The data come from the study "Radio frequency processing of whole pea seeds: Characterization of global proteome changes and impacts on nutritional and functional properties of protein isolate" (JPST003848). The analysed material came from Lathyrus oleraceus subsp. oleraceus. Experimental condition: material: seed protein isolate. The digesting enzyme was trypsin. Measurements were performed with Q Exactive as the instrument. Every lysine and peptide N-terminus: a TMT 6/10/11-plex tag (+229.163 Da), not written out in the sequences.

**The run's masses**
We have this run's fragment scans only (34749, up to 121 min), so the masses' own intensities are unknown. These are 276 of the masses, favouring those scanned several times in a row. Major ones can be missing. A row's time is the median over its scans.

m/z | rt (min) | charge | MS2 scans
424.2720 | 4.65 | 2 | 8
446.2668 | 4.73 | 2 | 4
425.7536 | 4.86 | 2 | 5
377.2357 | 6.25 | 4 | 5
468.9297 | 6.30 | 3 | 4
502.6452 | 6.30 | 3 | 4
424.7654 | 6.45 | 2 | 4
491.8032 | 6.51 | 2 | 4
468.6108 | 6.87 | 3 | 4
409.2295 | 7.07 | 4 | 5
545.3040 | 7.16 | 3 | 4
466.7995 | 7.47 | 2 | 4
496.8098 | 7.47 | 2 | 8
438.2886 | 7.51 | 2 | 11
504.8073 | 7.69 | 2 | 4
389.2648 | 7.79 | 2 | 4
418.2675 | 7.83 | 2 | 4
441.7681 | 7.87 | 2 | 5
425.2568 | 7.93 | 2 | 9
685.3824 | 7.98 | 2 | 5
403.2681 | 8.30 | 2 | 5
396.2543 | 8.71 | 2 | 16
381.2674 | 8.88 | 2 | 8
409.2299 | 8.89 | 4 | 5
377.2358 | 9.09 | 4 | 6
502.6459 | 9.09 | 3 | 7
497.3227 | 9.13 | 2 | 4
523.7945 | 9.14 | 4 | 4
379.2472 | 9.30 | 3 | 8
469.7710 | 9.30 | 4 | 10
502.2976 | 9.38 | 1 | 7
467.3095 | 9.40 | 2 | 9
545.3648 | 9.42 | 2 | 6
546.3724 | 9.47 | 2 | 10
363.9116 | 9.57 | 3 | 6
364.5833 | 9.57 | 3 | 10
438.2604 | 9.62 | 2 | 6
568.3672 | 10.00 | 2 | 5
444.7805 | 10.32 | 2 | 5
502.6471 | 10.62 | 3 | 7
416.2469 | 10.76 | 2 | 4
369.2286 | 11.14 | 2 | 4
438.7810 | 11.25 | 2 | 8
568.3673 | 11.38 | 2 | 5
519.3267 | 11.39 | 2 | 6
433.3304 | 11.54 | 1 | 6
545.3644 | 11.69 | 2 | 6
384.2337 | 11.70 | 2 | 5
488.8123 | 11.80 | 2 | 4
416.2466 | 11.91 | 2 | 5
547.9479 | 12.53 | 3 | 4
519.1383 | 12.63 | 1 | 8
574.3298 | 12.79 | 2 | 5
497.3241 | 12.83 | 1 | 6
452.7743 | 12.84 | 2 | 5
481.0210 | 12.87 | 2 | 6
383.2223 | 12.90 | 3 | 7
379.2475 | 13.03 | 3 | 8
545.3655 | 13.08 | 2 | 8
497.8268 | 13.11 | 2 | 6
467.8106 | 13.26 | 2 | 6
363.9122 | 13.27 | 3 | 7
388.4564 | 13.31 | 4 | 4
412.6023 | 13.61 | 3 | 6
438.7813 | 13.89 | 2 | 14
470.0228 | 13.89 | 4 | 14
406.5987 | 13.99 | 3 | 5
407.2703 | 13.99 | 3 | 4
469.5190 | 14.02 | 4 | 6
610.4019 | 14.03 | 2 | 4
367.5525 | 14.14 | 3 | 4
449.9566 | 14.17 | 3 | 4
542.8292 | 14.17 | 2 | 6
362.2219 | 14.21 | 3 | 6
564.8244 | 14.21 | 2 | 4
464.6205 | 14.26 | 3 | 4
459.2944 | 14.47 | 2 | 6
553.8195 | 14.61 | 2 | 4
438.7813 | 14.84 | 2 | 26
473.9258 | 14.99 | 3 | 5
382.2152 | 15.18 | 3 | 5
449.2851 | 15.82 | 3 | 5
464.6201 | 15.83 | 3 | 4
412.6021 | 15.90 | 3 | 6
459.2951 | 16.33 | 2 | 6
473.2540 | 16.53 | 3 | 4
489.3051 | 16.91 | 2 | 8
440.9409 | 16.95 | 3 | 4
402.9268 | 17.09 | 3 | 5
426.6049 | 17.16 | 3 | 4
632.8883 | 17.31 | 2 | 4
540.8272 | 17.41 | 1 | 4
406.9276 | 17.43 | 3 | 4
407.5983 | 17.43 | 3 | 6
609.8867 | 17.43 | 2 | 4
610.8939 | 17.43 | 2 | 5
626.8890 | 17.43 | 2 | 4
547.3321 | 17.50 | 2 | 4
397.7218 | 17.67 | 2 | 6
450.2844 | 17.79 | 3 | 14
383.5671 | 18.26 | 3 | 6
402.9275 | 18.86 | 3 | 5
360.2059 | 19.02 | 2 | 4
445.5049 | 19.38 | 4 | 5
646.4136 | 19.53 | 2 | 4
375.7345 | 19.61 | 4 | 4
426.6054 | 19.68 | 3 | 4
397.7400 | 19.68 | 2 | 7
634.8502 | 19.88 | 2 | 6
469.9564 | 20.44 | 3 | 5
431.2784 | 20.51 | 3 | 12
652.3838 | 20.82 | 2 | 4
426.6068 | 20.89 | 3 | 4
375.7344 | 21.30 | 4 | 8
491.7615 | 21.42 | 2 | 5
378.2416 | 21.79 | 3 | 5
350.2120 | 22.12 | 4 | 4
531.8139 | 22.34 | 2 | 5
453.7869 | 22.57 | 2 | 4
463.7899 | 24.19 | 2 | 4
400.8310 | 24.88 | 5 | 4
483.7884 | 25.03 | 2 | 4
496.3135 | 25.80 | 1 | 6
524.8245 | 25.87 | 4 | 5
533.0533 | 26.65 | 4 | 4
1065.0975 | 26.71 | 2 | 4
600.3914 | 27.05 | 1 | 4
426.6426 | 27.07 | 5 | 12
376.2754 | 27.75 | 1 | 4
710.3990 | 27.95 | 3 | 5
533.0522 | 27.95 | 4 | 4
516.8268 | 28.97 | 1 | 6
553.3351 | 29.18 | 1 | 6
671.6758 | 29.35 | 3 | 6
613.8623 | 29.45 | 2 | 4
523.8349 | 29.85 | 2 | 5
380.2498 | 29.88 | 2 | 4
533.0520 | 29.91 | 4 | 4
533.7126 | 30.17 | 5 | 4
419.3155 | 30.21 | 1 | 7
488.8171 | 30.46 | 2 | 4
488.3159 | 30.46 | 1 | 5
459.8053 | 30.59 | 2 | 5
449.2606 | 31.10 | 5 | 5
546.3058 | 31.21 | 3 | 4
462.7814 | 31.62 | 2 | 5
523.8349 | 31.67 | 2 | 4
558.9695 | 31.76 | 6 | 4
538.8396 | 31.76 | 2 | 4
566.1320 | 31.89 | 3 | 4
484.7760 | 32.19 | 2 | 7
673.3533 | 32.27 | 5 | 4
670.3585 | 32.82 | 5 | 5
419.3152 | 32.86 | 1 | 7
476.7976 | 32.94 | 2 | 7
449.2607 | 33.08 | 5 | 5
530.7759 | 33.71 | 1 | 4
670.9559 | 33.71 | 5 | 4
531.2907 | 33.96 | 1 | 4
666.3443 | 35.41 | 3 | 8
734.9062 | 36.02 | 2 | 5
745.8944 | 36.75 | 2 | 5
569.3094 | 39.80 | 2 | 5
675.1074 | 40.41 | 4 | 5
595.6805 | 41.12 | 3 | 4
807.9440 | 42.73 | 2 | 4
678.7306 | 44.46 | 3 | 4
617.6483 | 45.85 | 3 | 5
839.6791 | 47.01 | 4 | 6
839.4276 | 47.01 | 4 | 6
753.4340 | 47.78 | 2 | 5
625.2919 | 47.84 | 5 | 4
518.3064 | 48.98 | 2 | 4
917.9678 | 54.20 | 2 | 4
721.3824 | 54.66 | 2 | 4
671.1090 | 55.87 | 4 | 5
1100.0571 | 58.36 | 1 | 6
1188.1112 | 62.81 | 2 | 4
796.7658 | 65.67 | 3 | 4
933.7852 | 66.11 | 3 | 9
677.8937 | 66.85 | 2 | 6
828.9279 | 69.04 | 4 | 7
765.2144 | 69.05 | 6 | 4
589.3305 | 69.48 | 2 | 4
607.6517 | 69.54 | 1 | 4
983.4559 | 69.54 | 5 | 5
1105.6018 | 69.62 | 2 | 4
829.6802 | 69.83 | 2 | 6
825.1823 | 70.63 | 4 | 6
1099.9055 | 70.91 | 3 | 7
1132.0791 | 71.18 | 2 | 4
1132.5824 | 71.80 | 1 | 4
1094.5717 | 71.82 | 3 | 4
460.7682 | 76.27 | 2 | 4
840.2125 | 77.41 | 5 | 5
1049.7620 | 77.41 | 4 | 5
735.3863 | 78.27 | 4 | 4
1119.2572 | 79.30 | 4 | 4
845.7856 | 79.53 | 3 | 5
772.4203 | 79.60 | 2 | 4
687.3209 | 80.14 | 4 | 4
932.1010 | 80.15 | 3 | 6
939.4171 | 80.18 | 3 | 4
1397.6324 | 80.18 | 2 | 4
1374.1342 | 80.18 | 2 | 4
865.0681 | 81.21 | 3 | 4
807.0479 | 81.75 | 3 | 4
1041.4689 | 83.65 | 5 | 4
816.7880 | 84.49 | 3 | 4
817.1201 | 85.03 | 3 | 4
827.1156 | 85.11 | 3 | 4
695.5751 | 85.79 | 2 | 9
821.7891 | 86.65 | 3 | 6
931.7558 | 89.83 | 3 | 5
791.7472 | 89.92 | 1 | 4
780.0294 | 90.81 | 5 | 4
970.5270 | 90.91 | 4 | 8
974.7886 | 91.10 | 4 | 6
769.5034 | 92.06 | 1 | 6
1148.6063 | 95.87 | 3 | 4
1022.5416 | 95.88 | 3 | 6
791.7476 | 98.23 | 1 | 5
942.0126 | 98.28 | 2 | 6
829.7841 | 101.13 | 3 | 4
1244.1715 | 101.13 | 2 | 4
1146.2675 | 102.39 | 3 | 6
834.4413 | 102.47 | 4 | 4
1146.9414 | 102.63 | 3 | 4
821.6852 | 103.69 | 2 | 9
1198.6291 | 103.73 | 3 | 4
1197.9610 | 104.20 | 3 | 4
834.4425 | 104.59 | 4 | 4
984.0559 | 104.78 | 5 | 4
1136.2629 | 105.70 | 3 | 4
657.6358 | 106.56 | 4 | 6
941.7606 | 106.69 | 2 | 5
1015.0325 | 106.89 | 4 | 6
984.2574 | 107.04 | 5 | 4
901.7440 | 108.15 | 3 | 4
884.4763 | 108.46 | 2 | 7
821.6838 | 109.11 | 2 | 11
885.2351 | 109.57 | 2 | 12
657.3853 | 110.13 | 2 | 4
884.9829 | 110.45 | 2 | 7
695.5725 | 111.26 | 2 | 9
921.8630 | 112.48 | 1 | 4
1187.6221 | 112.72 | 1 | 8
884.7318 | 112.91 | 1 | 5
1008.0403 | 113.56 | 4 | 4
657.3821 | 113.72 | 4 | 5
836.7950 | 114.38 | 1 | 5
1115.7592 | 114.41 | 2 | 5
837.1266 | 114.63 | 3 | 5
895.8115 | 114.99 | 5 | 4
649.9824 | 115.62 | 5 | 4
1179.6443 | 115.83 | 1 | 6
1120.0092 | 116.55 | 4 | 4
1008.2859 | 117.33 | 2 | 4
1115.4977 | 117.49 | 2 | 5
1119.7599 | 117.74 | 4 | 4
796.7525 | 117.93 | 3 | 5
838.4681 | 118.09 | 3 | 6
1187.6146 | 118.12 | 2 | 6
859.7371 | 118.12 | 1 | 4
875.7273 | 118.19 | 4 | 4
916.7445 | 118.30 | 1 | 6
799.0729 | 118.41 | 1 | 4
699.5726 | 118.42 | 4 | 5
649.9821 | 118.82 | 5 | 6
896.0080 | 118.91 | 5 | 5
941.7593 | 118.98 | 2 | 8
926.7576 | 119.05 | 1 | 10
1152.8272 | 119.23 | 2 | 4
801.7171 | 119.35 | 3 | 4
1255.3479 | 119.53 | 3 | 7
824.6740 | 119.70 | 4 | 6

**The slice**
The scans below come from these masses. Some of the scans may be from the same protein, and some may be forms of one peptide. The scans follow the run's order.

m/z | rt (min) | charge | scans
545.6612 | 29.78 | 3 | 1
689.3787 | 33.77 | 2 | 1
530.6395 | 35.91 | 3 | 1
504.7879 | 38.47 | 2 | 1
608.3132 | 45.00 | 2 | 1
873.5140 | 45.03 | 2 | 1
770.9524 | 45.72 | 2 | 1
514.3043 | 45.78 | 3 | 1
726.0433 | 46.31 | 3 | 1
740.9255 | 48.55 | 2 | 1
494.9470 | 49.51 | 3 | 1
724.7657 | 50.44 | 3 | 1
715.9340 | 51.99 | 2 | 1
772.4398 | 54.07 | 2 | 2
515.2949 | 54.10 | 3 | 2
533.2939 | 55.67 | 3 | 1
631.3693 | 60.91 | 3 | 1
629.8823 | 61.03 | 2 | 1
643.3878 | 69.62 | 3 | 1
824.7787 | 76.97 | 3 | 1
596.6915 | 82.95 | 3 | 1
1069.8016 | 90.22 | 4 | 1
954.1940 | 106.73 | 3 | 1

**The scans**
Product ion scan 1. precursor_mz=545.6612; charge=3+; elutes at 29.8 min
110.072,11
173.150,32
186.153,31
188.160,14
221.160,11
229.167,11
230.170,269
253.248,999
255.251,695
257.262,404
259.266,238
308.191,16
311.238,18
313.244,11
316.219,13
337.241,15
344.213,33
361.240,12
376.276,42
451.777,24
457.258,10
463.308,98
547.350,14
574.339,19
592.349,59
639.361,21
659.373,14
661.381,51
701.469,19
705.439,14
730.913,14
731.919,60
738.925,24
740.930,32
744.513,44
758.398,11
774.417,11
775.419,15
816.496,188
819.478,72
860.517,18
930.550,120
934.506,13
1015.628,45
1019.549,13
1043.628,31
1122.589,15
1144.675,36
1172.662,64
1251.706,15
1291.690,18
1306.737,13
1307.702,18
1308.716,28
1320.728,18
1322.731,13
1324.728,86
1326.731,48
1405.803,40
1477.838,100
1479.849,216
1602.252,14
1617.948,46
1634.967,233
Interpreted peaks: {"376.276": "y1 +K", "463.308": "y2 +S", "592.349": "y3 +E", "705.439": "y4 +L", "819.478": "y5 +N", "934.506": "y6 +D", "344.213": "b1 +N", "701.469": "b2 +K", "816.496": "b3 +D", "930.550": "b4 +N", "1043.628": "b5 +L", "1172.662": "b6 +E", "574.339": "y3-H2O", "457.258": "b4-NH3²⁺", "316.219": "a1", "1015.628": "a5", "1144.675": "a6", "1634.967": "precursor", "230.170": "whole tag"}
Assignment: NKDNLESK
Estimated confidence: 0.99

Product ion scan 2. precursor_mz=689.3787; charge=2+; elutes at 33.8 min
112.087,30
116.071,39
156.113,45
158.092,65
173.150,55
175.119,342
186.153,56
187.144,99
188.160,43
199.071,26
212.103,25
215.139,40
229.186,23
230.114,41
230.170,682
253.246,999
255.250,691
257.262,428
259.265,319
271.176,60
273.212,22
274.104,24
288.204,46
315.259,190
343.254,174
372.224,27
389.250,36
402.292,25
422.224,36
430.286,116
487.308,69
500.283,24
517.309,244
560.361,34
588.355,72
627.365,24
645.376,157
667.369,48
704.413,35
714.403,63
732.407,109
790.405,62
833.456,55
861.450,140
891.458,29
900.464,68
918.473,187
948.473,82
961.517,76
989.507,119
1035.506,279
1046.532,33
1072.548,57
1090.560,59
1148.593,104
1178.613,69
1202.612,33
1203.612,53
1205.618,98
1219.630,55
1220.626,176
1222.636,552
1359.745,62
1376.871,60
Interpreted peaks: {"175.119": "y1 +R", "288.204": "y2 +I", "389.250": "y3 +T", "517.309": "y5 +GA", "790.405": "y8 +GSE", "891.458": "y9 +T", "948.473": "y10 +G", "1035.506": "y11 +S", "343.254": "b1 +L", "430.286": "b2 +S", "487.308": "b3 +G", "588.355": "b4 +T", "645.376": "b5 +G", "732.407": "b6 +S", "861.450": "b7 +E", "918.473": "b8 +G", "989.507": "b9 +A", "1090.560": "b10 +T", "158.092": "y1-NH3", "271.176": "y2-NH3", "372.224": "y3-NH3", "500.283": "y5-NH3", "627.365": "b5-H2O", "714.403": "b6-H2O", "900.464": "b8-H2O", "1072.548": "b10-H2O", "315.259": "a1", "402.292": "a2", "560.361": "a4", "704.413": "a6", "833.456": "a7", "961.517": "a9", "212.103": "internal GAT-H2O", "230.114": "internal GAT", "274.104": "internal GSE", "112.087": "immonium R-NH3", "230.170": "whole tag"}
Assignment: LSGTGSEGATIR
Estimated confidence: 0.99

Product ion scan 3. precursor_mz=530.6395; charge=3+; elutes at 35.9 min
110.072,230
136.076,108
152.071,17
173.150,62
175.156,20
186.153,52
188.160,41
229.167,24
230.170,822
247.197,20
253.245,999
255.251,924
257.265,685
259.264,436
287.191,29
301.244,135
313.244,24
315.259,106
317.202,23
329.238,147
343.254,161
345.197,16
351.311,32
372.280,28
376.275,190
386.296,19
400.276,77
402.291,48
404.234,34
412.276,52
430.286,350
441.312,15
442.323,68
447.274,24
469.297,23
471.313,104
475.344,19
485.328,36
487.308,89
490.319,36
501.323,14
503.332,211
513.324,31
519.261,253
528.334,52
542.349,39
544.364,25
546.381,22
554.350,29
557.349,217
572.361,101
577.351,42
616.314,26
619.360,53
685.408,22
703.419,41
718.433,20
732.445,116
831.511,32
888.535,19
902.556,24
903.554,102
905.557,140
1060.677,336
Interpreted peaks: {"376.275": "y1 +K", "475.344": "y2 +V", "546.381": "y3 +A", "718.433": "y5 +GD", "287.191": "b1 +G", "400.276": "b2 +I", "471.313": "b3 +A", "572.361": "b4 +T", "554.350": "b4-H2O", "372.280": "a2", "544.364": "a4", "110.072": "immonium H", "136.076": "immonium Y", "230.170": "whole tag"}
Assignment: GIATHYGDAVK
Estimated confidence: 0.90

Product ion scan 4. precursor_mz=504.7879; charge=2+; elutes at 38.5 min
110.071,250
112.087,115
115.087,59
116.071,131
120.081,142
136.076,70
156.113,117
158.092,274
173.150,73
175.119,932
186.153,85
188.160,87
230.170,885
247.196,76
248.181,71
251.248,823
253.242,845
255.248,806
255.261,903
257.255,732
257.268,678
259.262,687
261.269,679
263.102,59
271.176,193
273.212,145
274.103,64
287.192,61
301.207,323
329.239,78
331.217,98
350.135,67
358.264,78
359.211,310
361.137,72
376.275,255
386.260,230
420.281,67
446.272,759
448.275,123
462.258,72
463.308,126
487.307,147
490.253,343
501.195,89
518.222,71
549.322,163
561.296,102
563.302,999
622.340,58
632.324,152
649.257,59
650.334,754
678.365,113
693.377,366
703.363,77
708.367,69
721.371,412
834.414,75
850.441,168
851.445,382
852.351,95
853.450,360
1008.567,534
Interpreted peaks: {"175.119": "y1 +R", "446.272": "y4 +SAL", "561.296": "y5 +D", "708.367": "y6 +F", "301.207": "b1 +A", "448.275": "b2 +F", "563.302": "b3 +D", "650.334": "b4 +S", "721.371": "b5 +A", "158.092": "y1-NH3", "271.176": "y2-NH3", "632.324": "b4-H2O", "703.363": "b5-H2O", "273.212": "a1", "420.281": "a2", "622.340": "a4", "693.377": "a5", "1008.567": "precursor", "274.103": "internal DSA", "350.135": "internal FDS", "112.087": "immonium R-NH3", "120.081": "immonium F", "230.170": "whole tag"}
Assignment: AFDSALR
Estimated confidence: 0.99

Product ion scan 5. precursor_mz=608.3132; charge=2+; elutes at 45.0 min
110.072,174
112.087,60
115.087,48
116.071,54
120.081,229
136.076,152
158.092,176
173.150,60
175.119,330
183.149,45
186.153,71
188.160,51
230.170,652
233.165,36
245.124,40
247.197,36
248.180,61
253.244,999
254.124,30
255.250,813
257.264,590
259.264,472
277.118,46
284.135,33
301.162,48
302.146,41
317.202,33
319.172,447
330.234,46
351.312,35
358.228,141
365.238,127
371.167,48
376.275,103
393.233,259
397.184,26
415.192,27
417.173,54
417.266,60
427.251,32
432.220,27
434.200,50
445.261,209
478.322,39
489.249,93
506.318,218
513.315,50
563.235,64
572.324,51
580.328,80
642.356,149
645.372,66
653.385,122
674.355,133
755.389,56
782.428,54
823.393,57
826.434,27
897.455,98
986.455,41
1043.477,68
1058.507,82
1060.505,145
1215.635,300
Interpreted peaks: {"175.119": "y1 +R", "319.172": "y3 +GS", "434.200": "y4 +D", "823.393": "y7 +LFE", "393.233": "b1 +Y", "506.318": "b2 +L", "653.385": "b3 +F", "782.428": "b4 +E", "897.455": "b5 +D", "158.092": "y1-NH3", "245.124": "y2-NH3", "301.162": "y3-H2O", "302.146": "y3-NH3", "417.173": "y4-NH3", "365.238": "a1", "478.322": "a2", "112.087": "immonium R-NH3", "120.081": "immonium F", "136.076": "immonium Y", "230.170": "whole tag"}
Assignment: YLFEDGSR
Estimated confidence: 0.99

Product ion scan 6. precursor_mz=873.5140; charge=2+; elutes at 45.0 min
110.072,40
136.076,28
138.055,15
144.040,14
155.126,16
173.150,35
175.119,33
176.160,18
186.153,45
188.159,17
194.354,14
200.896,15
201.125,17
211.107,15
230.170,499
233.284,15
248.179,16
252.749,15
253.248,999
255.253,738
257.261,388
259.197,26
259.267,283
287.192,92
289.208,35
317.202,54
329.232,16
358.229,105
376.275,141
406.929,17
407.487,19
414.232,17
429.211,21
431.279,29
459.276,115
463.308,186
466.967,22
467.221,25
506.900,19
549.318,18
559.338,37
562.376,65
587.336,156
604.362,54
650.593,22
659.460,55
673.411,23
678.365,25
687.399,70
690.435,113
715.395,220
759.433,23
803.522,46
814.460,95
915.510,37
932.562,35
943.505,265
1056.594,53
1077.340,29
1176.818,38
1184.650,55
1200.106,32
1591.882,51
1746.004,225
Interpreted peaks: {"376.275": "y1 +K", "463.308": "y2 +S", "562.376": "y3 +V", "690.435": "y4 +Q", "803.522": "y5 +I", "932.562": "y6 +E", "287.192": "b1 +G", "358.229": "b2 +A", "459.276": "b3 +T", "587.336": "b4 +Q", "715.395": "b5 +Q", "814.460": "b6 +V", "943.505": "b7 +E", "1056.594": "b8 +I", "1184.650": "b9 +Q", "673.411": "y4-NH3", "259.197": "a1", "431.279": "a3", "559.338": "a4", "687.399": "a5", "915.510": "a7", "429.211": "internal ATQQ", "230.170": "whole tag"}
Assignment: GATQQVEIQVSK
Estimated confidence: 0.99

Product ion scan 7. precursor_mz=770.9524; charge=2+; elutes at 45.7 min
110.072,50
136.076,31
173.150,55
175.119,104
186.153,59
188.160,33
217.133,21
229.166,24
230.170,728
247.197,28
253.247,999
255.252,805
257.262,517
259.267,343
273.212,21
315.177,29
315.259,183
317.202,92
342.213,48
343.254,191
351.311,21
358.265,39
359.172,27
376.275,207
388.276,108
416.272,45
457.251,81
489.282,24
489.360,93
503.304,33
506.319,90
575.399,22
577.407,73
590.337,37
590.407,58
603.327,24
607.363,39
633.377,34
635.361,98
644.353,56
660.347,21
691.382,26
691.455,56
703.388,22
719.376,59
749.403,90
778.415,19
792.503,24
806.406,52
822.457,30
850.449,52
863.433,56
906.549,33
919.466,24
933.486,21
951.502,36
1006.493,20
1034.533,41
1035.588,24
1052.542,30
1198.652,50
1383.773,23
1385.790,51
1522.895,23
Interpreted peaks: {"376.275": "y1 +K", "489.360": "y2 +I", "590.407": "y3 +T", "691.455": "y4 +T", "792.503": "y5 +T", "906.549": "y6 +N", "1035.588": "y7 +E", "1198.652": "y8 +Y", "343.254": "b1 +I", "506.319": "b2 +Y", "635.361": "b3 +E", "749.403": "b4 +N", "850.449": "b5 +T", "951.502": "b6 +T", "1052.542": "b7 +T", "358.265": "y1-H2O", "933.486": "b6-H2O", "1034.533": "b7-H2O", "315.259": "a1", "607.363": "a3", "822.457": "a5", "136.076": "immonium Y", "230.170": "whole tag"}
Assignment: IYENTTTIK
Estimated confidence: 0.99

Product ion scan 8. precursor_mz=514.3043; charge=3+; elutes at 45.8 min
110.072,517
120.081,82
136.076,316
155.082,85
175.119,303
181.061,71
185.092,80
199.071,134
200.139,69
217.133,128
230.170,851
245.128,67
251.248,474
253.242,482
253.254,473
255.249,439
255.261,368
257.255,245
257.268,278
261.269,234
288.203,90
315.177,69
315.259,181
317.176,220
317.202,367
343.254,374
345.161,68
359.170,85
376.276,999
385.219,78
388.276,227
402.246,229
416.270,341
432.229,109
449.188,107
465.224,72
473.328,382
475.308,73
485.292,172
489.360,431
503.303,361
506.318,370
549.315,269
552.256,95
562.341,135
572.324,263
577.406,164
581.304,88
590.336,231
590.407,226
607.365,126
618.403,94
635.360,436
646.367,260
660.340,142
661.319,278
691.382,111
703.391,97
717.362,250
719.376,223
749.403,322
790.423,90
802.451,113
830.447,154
Same neutral mass as scan 7, in a different charge state and at about the same time. Recurring here: that scan's b1, b2, b3, b4, y1, y2 and y3.
Interpreted peaks: {"376.276": "y1 +K", "489.360": "y2 +I", "590.407": "y3 +T", "343.254": "b1 +I", "506.318": "b2 +Y", "635.360": "b3 +E", "749.403": "b4 +N", "315.259": "a1", "607.365": "a3", "136.076": "immonium Y", "230.170": "whole tag"}
Assignment: IYENTTTIK
Estimated confidence: 0.99

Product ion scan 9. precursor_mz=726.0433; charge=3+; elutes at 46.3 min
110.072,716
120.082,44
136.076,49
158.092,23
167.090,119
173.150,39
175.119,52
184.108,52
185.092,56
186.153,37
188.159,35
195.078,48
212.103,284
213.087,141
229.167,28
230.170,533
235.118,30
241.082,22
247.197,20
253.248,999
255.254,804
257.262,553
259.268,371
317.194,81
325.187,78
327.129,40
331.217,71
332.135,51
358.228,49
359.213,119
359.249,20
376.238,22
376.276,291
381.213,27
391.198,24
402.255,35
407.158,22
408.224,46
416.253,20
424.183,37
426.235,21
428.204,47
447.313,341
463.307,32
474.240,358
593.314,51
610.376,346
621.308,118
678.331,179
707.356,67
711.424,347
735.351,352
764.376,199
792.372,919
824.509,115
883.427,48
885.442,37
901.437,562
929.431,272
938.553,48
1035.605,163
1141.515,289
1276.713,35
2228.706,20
Interpreted peaks: {"376.276": "y1 +K", "447.313": "y2 +A", "610.376": "y3 +Y", "711.424": "y4 +T", "824.509": "y5 +L", "938.553": "y6 +N", "1035.605": "y7 +P", "359.213": "b1 +E", "474.240": "b2 +D", "621.308": "b3 +F", "678.331": "b4 +G", "735.351": "b5 +G", "792.372": "b6 +G", "929.431": "b7 +H", "1141.515": "b9 +PD", "359.249": "y1-NH3", "331.217": "a1", "593.314": "a3", "707.356": "a5", "764.376": "a6", "901.437": "a7", "184.108": "internal PN-CO", "185.092": "internal PD-CO", "212.103": "internal PN", "213.087": "internal PD", "235.118": "internal HP", "325.187": "internal PNL", "327.129": "internal DPN", "424.183": "internal PDPN", "426.235": "internal PNLT", "110.072": "immonium H", "120.082": "immonium F", "136.076": "immonium Y", "230.170": "whole tag"}
Assignment: EDFGGGHPDPNLTYAK
Estimated confidence: 0.99

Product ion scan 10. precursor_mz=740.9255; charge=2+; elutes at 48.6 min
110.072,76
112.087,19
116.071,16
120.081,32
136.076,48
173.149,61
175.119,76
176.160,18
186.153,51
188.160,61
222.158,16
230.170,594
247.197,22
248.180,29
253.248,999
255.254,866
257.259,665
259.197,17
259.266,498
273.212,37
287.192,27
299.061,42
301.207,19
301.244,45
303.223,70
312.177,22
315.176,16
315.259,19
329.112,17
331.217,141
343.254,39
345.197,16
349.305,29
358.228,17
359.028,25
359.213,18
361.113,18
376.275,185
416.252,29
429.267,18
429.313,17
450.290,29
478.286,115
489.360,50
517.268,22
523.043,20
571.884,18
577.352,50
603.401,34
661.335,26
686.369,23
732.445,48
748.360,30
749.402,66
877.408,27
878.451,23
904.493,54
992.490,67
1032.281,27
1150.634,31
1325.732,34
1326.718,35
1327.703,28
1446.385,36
Interpreted peaks: {"376.275": "y1 +K", "489.360": "y2 +L", "603.401": "y3 +N", "732.445": "y4 +E", "904.493": "y6 +GD", "1150.634": "y8 +FV", "331.217": "b1 +T", "478.286": "b2 +F", "577.352": "b3 +V", "749.402": "b5 +GD", "878.451": "b6 +E", "992.490": "b7 +N", "303.223": "a1", "450.290": "a2", "120.081": "immonium F", "230.170": "whole tag"}
Assignment: TFVGDENLK
Estimated confidence: 0.99

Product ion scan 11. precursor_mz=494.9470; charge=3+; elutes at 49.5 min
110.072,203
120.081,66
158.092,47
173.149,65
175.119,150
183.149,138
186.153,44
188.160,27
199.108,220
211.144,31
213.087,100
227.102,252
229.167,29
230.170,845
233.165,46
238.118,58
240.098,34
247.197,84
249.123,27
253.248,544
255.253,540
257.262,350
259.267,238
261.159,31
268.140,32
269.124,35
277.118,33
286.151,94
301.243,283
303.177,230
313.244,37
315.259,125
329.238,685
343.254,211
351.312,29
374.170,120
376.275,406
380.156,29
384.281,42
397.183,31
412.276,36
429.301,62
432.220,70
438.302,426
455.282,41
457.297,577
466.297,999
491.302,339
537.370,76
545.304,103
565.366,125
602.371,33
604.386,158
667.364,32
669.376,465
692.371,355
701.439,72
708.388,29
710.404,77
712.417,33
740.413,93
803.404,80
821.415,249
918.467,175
Interpreted peaks: {"175.119": "y1 +R", "303.177": "y2 +Q", "432.220": "y3 +E", "545.304": "y4 +L", "692.371": "y5 +F", "821.415": "y6 +E", "918.467": "y7 +P", "329.238": "b1 +V", "466.297": "b2 +H", "565.366": "b3 +V", "158.092": "y1-NH3", "286.151": "y2-NH3", "803.404": "y6-H2O", "301.243": "a1", "438.302": "a2", "537.370": "a3", "374.170": "internal PEF", "110.072": "immonium H", "120.081": "immonium F", "230.170": "whole tag"}
Assignment: VHVPEFLEQR
Estimated confidence: 0.99

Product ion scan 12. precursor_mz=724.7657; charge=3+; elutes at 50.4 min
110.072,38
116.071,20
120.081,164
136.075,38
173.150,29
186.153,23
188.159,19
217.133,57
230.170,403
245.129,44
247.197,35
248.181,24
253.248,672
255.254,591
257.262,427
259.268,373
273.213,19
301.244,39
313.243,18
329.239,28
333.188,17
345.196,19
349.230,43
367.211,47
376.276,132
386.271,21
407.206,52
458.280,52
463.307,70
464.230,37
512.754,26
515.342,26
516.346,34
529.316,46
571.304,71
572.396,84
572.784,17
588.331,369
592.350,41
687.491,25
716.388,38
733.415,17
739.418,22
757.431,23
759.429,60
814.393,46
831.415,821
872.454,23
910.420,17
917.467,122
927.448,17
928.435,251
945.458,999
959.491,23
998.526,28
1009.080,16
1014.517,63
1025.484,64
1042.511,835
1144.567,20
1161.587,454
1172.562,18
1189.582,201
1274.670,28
Interpreted peaks: {"376.276": "y1 +K", "572.396": "y3 +PV", "329.239": "b1 +V", "458.280": "b2 +E", "529.316": "b3 +A", "757.431": "b5 +LD", "872.454": "b6 +D", "959.491": "b7 +S", "739.418": "b5-H2O", "301.244": "a1", "230.170": "whole tag"}
Assignment: VEALDDSVANKPVK
Estimated confidence: 0.90

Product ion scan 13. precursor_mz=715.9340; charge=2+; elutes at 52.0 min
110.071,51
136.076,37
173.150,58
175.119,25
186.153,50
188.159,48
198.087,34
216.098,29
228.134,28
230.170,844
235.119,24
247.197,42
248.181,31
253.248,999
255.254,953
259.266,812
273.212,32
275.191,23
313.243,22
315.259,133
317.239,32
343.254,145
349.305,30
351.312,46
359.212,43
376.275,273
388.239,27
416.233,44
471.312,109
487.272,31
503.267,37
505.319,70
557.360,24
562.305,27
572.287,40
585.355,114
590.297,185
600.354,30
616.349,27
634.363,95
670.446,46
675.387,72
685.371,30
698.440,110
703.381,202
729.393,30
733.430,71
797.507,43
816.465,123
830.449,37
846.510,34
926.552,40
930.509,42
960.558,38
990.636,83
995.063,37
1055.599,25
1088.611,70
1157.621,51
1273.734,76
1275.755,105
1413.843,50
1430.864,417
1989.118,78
Interpreted peaks: {"376.275": "y1 +K", "505.319": "y2 +E", "634.363": "y3 +E", "733.430": "y4 +V", "846.510": "y5 +L", "960.558": "y6 +N", "1088.611": "y7 +Q", "343.254": "b1 +I", "471.312": "b2 +Q", "585.355": "b3 +N", "698.440": "b4 +L", "797.507": "b5 +V", "926.552": "b6 +E", "1055.599": "b7 +E", "616.349": "y3-H2O", "315.259": "a1", "557.360": "a3", "670.446": "a4", "1430.864": "precursor", "230.170": "whole tag"}
Assignment: IQNLVEEK
Estimated confidence: 0.99

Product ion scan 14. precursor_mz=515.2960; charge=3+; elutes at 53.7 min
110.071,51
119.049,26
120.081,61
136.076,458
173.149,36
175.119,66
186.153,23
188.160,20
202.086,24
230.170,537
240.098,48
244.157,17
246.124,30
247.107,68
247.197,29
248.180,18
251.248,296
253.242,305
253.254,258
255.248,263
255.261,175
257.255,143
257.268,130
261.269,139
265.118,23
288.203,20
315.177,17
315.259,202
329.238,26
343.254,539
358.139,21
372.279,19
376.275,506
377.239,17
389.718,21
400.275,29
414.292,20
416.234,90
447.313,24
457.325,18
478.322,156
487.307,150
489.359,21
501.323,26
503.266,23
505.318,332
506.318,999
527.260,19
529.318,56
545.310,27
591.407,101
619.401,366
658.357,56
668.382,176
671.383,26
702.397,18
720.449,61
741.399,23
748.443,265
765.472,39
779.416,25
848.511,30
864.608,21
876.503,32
Interpreted peaks: {"376.275": "y1 +K", "505.318": "y2 +E", "668.382": "y3 +Y", "343.254": "b1 +L", "506.318": "b2 +Y", "619.401": "b3 +I", "748.443": "b4 +E", "876.503": "b5 +Q", "487.307": "y2-H2O", "244.157": "y2-H2O²⁺", "779.416": "y4-NH3", "389.718": "y4-H2O²⁺", "315.259": "a1", "478.322": "a2", "591.407": "a3", "720.449": "a4", "848.511": "a5", "136.076": "immonium Y", "230.170": "whole tag"}
Assignment: LYIEQYEK
Estimated confidence: 0.99

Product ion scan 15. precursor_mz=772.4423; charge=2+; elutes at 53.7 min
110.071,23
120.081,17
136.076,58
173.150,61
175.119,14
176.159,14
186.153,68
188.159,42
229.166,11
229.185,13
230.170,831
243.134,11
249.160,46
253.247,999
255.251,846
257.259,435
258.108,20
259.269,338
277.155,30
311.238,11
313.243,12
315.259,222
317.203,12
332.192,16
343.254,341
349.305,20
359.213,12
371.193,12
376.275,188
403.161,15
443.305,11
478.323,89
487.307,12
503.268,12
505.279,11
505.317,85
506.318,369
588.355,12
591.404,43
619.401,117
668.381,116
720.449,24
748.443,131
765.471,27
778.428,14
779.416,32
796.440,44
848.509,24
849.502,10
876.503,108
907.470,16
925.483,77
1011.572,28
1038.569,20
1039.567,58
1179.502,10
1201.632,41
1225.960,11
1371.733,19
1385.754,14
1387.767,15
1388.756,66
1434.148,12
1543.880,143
The same neutral mass as scan 14, at another charge and at about the same time. Shared peaks include scan 14's b1, b2, b3, b4, b5, y1, y2 and y3.
Interpreted peaks: {"376.275": "y1 +K", "505.317": "y2 +E", "668.381": "y3 +Y", "796.440": "y4 +Q", "925.483": "y5 +E", "1038.569": "y6 +I", "1201.632": "y7 +Y", "343.254": "b1 +L", "506.318": "b2 +Y", "619.401": "b3 +I", "748.443": "b4 +E", "876.503": "b5 +Q", "1039.567": "b6 +Y", "487.307": "y2-H2O", "778.428": "y4-H2O", "779.416": "y4-NH3", "907.470": "y5-H2O", "315.259": "a1", "478.323": "a2", "591.404": "a3", "720.449": "a4", "848.509": "a5", "1011.572": "a6", "1543.880": "precursor", "371.193": "internal IEQ", "136.076": "immonium Y", "230.170": "whole tag"}
Assignment: LYIEQYEK
Estimated confidence: 0.99

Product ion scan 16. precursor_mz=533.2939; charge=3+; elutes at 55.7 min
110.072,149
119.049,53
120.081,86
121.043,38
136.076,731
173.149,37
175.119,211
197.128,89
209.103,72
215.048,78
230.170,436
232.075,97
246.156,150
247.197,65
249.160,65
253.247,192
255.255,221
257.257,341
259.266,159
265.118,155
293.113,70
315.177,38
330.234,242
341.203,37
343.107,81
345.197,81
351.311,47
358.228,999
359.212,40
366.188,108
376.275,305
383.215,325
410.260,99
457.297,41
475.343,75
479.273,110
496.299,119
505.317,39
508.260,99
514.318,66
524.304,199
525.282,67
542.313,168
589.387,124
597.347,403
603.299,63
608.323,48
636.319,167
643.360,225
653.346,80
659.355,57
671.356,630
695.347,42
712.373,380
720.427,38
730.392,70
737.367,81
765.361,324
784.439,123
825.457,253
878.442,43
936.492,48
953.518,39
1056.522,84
Interpreted peaks: {"376.275": "y1 +K", "475.343": "y2 +V", "589.387": "y3 +N", "720.427": "y4 +M", "345.197": "b1 +D", "508.260": "b2 +Y", "636.319": "b3 +Q", "765.361": "b4 +E", "878.442": "b5 +L", "608.323": "a3", "737.367": "a4", "136.076": "immonium Y", "230.170": "whole tag"}
Assignment: DYQELMNVK
Estimated confidence: 0.98

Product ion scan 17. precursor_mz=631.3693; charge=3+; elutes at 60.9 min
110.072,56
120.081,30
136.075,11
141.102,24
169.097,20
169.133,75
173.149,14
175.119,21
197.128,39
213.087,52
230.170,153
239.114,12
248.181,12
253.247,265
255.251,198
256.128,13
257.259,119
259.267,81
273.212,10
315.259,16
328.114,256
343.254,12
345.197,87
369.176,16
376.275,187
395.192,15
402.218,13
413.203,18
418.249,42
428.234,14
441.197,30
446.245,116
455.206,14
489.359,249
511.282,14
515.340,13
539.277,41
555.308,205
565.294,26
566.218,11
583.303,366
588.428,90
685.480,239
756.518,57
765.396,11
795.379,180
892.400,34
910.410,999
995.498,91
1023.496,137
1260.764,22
Interpreted peaks: {"376.275": "y1 +K", "489.359": "y2 +L", "588.428": "y3 +V", "685.480": "y4 +P", "756.518": "y5 +A", "345.197": "b1 +D", "446.245": "b2 +T", "583.303": "b3 +H", "795.379": "b5 +PD", "910.410": "b6 +D", "1023.496": "b7 +L", "428.234": "b2-H2O", "565.294": "b3-H2O", "892.400": "b6-H2O", "418.249": "a2", "555.308": "a3", "995.498": "a7", "141.102": "internal AP-CO", "169.097": "internal AP", "169.133": "internal PV-CO", "197.128": "internal PV", "213.087": "internal PD", "239.114": "internal TH", "328.114": "internal PDD", "441.197": "internal PDDL", "110.072": "immonium H", "230.170": "whole tag"}
Assignment: DTHPDDLLAPVLK
Estimated confidence: 0.99

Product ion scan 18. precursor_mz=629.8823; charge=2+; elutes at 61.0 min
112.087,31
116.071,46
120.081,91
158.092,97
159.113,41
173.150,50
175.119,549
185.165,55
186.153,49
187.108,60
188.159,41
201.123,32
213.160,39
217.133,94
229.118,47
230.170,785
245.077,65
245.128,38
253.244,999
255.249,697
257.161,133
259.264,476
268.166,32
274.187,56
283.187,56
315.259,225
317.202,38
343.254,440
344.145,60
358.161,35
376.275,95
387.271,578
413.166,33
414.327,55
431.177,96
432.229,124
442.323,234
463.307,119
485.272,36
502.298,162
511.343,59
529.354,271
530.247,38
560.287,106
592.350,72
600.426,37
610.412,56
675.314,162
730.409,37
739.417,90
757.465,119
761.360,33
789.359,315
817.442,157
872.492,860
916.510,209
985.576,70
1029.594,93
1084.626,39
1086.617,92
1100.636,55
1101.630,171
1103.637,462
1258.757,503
Interpreted peaks: {"175.119": "y1 +R", "274.187": "y2 +V", "387.271": "y3 +I", "502.298": "y4 +D", "730.409": "y6 +VE", "817.442": "y7 +S", "916.510": "y8 +V", "343.254": "b1 +L", "442.323": "b2 +V", "529.354": "b3 +S", "757.465": "b5 +VE", "872.492": "b6 +D", "985.576": "b7 +I", "158.092": "y1-NH3", "257.161": "y2-NH3", "485.272": "y4-NH3", "511.343": "b3-H2O", "610.412": "b4-H2O", "315.259": "a1", "414.327": "a2", "1258.757": "precursor", "159.113": "internal VS-CO", "185.165": "internal IV-CO", "187.108": "internal VS", "201.123": "internal VE-CO", "213.160": "internal IV", "229.118": "internal VE", "245.077": "internal ED", "344.145": "internal VED", "358.161": "internal EDI", "431.177": "internal SVED", "112.087": "immonium R-NH3", "230.170": "whole tag"}
Assignment: LVSVEDIVR
Estimated confidence: 0.99
Further peaks fit a co-eluting peptide: SDQDNPFIFESK (3+, m/z 629.00): y1 376.275, b2 432.229, y2 463.307, b3 560.287, y3 592.350, b4 675.314, y4 739.417, b5 789.359

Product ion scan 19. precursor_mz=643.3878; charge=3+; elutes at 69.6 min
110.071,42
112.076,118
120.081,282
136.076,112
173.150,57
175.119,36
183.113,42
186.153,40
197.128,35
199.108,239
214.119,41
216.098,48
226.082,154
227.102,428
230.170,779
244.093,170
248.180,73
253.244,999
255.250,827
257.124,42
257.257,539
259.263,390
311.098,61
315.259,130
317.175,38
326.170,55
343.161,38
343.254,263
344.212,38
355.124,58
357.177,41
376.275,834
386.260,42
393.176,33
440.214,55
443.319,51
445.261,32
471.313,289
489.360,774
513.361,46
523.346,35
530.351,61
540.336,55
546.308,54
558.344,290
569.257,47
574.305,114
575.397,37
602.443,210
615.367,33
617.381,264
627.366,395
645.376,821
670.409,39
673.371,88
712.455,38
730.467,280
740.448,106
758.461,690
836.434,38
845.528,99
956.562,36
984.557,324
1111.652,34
Interpreted peaks: {"376.275": "y1 +K", "489.360": "y2 +I", "602.443": "y3 +I", "845.528": "y5 +NE", "343.254": "b1 +L", "471.313": "b2 +Q", "558.344": "b3 +S", "645.376": "b4 +S", "758.461": "b5 +L", "984.557": "b7 +PE", "540.336": "b3-H2O", "627.366": "b4-H2O", "740.448": "b5-H2O", "315.259": "a1", "443.319": "a2", "530.351": "a3", "617.381": "a4", "730.467": "a5", "956.562": "a7", "199.108": "internal PE-CO", "214.119": "internal VN", "216.098": "internal QS", "226.082": "internal NE-H2O", "227.102": "internal PE", "244.093": "internal NE", "326.170": "internal PEV", "343.161": "internal EVN", "357.177": "internal NEI", "440.214": "internal PEVN", "569.257": "internal PEVNE", "230.170": "whole tag"}
Assignment: LQSSLPEVNEIIK
Estimated confidence: 0.99

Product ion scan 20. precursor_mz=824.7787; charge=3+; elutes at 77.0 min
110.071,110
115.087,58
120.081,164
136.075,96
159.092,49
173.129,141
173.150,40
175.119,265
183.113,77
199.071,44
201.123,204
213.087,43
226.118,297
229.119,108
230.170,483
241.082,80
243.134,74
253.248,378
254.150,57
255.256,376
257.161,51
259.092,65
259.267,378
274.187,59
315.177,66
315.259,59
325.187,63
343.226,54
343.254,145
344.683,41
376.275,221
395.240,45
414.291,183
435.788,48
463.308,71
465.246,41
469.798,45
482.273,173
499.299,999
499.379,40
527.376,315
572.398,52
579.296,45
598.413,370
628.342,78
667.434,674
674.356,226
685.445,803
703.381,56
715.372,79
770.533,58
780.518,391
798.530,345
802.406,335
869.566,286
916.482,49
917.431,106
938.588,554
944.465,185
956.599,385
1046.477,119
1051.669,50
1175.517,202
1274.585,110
Interpreted peaks: {"175.119": "y1 +R", "274.187": "y2 +V", "499.299": "y4 +PQ", "628.342": "y5 +E", "715.372": "y6 +S", "802.406": "y7 +S", "917.431": "y8 +D", "1046.477": "y9 +E", "1175.517": "y10 +E", "1274.585": "y11 +V", "343.254": "b1 +L", "414.291": "b2 +A", "527.376": "b3 +L", "598.413": "b4 +A", "685.445": "b5 +S", "798.530": "b6 +L", "869.566": "b7 +A", "956.599": "b8 +S", "257.161": "y2-NH3", "482.273": "y4-NH3", "667.434": "b5-H2O", "780.518": "b6-H2O", "938.588": "b8-H2O", "1051.669": "b9-H2O", "315.259": "a1", "499.379": "a3", "770.533": "a6", "173.129": "internal SL-CO", "183.113": "internal SL-H2O", "201.123": "internal SL", "226.118": "internal PQ", "229.119": "internal EV", "241.082": "internal EE-H2O", "243.134": "internal IE", "259.092": "internal EE", "325.187": "internal PQV", "230.170": "whole tag"}
Assignment: LALASLASIEVEEDSSEPQVR
Estimated confidence: 0.90

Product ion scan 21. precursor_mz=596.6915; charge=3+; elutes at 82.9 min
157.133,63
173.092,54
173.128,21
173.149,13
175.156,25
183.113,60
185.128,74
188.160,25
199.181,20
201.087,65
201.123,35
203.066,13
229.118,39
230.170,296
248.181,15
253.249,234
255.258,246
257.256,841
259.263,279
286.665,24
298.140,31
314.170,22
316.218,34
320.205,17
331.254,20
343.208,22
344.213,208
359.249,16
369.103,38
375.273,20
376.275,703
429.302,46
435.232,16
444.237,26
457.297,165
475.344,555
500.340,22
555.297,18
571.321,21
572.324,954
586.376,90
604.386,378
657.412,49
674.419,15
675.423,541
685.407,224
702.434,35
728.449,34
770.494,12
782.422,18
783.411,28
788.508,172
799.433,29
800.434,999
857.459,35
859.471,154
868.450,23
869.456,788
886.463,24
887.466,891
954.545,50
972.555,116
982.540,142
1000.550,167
Interpreted peaks: {"376.275": "y1 +K", "475.344": "y2 +V", "604.386": "y3 +E", "675.423": "y4 +A", "788.508": "y5 +I", "344.213": "b1 +N", "457.297": "b2 +L", "572.324": "b3 +D", "685.407": "b4 +L", "800.434": "b5 +D", "887.466": "b6 +S", "1000.550": "b7 +I", "359.249": "y1-NH3", "586.376": "y3-H2O", "657.412": "y4-H2O", "770.494": "y5-H2O", "555.297": "b3-NH3", "782.422": "b5-H2O", "783.411": "b5-NH3", "869.456": "b6-H2O", "982.540": "b7-H2O", "316.218": "a1", "429.302": "a2", "859.471": "a6", "972.555": "a7", "157.133": "internal IA-CO", "173.092": "internal AE-CO", "173.128": "internal SI-CO", "183.113": "internal SI-H2O", "185.128": "internal IA", "201.087": "internal AE", "201.123": "internal SI", "203.066": "internal DS", "229.118": "internal LD", "314.170": "internal IAE", "230.170": "whole tag"}
Assignment: NLDLDSIIAEVK
Estimated confidence: 0.99

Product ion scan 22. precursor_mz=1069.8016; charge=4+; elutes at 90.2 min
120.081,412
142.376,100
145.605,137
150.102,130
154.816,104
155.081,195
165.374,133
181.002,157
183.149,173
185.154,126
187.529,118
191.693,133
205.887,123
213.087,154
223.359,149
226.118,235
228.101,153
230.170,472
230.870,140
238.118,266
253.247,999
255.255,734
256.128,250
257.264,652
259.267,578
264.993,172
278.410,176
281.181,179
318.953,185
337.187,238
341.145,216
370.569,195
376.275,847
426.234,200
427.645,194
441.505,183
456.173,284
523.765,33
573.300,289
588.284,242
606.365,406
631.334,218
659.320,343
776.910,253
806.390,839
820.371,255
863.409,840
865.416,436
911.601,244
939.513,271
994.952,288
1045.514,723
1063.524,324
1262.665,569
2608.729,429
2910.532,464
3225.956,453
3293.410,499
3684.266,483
Interpreted peaks: {"376.275": "y1 +K", "606.365": "y3 +TE", "588.284": "b4", "659.320": "b5 +A", "806.390": "b6 +F", "863.409": "b7 +G", "1063.524": "b9 +VT", "1045.514": "b9-H2O", "238.118": "internal PGT-H2O", "256.128": "internal PGT", "341.145": "internal PDGA", "426.234": "internal PGTVA", "456.173": "internal PDGAD", "120.081": "immonium F", "230.170": "whole tag"}
Assignment: AGDDAFGVTVVPGTVAYVTTGGPIPDGADAVVQVEDTEK
Estimated confidence: 0.60

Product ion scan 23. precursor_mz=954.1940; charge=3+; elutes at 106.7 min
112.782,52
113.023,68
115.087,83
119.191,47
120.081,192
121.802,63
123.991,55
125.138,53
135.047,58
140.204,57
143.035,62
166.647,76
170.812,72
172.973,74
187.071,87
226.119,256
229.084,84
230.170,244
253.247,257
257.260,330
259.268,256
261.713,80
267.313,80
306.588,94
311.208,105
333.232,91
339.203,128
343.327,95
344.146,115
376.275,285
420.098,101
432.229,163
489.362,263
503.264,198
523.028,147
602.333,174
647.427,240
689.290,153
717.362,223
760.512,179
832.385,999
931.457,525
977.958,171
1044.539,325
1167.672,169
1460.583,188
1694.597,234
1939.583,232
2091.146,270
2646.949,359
Interpreted peaks: {"376.275": "y1 +K", "489.362": "y2 +L", "647.427": "y4 +SA", "760.512": "y5 +L", "432.229": "b2 +SD", "503.264": "b3 +A", "602.333": "b4 +V", "717.362": "b5 +D", "832.385": "b6 +D", "931.457": "b7 +V", "1044.539": "b8 +I", "187.071": "internal DA", "226.119": "internal PQ", "339.203": "internal PQL", "344.146": "internal VED", "120.081": "immonium F", "230.170": "whole tag"}
Assignment: SDAVDDVIVEDFLDPQLLSALK
Estimated confidence: 0.99

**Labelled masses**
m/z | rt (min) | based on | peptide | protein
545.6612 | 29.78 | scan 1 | NKDNLESK | a variant or close relative of PGM1
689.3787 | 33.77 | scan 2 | LSGTGSEGATIR | PGM1
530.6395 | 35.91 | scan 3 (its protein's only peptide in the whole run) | GIATHYGDAVK | Importin N-terminal domain-containing protein (A0A9D4XN97) (rests on one peptide)
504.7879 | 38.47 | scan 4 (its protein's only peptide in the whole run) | AFDSALR | RNA-binding protein cp31b (A0A9D4XD05) (rests on one peptide)
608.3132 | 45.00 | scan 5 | YLFEDGSR | PGM1
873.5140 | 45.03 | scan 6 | GATQQVEIQVSK | aspartate--tRNA ligase (A0A9D4W273)
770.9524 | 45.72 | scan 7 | IYENTTTIK | PGM1
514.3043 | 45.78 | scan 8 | IYENTTTIK | PGM1
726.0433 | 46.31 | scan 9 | EDFGGGHPDPNLTYAK | PGM1
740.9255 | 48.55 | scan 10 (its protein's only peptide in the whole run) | TFVGDENLK | Phosphomannomutase (A0A9D4XX83) (rests on one peptide)
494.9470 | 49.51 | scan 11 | VHVPEFLEQR | aspartate--tRNA ligase (A0A9D4W273)
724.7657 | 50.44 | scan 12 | VEALDDSVANKPVK | aspartate--tRNA ligase (A0A9D4W273)
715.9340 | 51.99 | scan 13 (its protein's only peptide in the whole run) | IQNLVEEK | Insulin-degrading enzyme-like 1 (A0A9D4XV03) (rests on one peptide)
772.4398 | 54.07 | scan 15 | LYIEQYEK | PGM1
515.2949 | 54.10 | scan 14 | LYIEQYEK | PGM1
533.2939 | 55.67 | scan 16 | DYQELMNVK | KRT2 of Homo sapiens (or a close relative), a contaminant
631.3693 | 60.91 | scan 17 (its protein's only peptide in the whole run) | DTHPDDLLAPVLK | acetyl-CoA C-acyltransferase (A0A9D4W455) (rests on one peptide)
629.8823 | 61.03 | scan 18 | LVSVEDIVR | PGM1
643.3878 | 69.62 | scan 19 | LQSSLPEVNEIIK | PGM1
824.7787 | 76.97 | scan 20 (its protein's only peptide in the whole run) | LALASLASIEVEEDSSEPQVR | J domain-containing protein (A0A9D5ATJ2) (rests on one peptide)
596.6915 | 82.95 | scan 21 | NLDLDSIIAEVK | KRT2 of Homo sapiens (or a close relative), a contaminant
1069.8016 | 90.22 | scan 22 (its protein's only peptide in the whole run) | AGDDAFGVTVVPGTVAYVTTGGPIPDGADAVVQVEDTEK (uncertain) | Molybdopterin biosynthesis protein CNX1 (A0A9D4Y6H1), if the peptide is right (rests on one peptide)
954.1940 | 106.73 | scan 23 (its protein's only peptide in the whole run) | SDAVDDVIVEDFLDPQLLSALK | FYVE-type domain-containing protein (A0A9D4ZVK9) (rests on one peptide)

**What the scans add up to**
- Scans 1, 2, 5, 7, 8, 9, 14, 15, 18 and 19: 8 peptides of Phosphoglucomutase, cytoplasmic (PGM1, Q9SM60) or of its close relatives.
- Scans 6, 11 and 12: 3 peptides of aspartate--tRNA ligase (KIW84_060721, A0A9D4W273). These scans cover residues 79-92, 162-173 and 469-478 of its 538 residues.
- Scans 16 and 21: 2 peptides of Keratin, type II cytoskeletal 2 epidermal (KRT2, P35908, Homo sapiens), a common contaminant. These scans cover residues 342-353 and 462-470 of its 639 residues.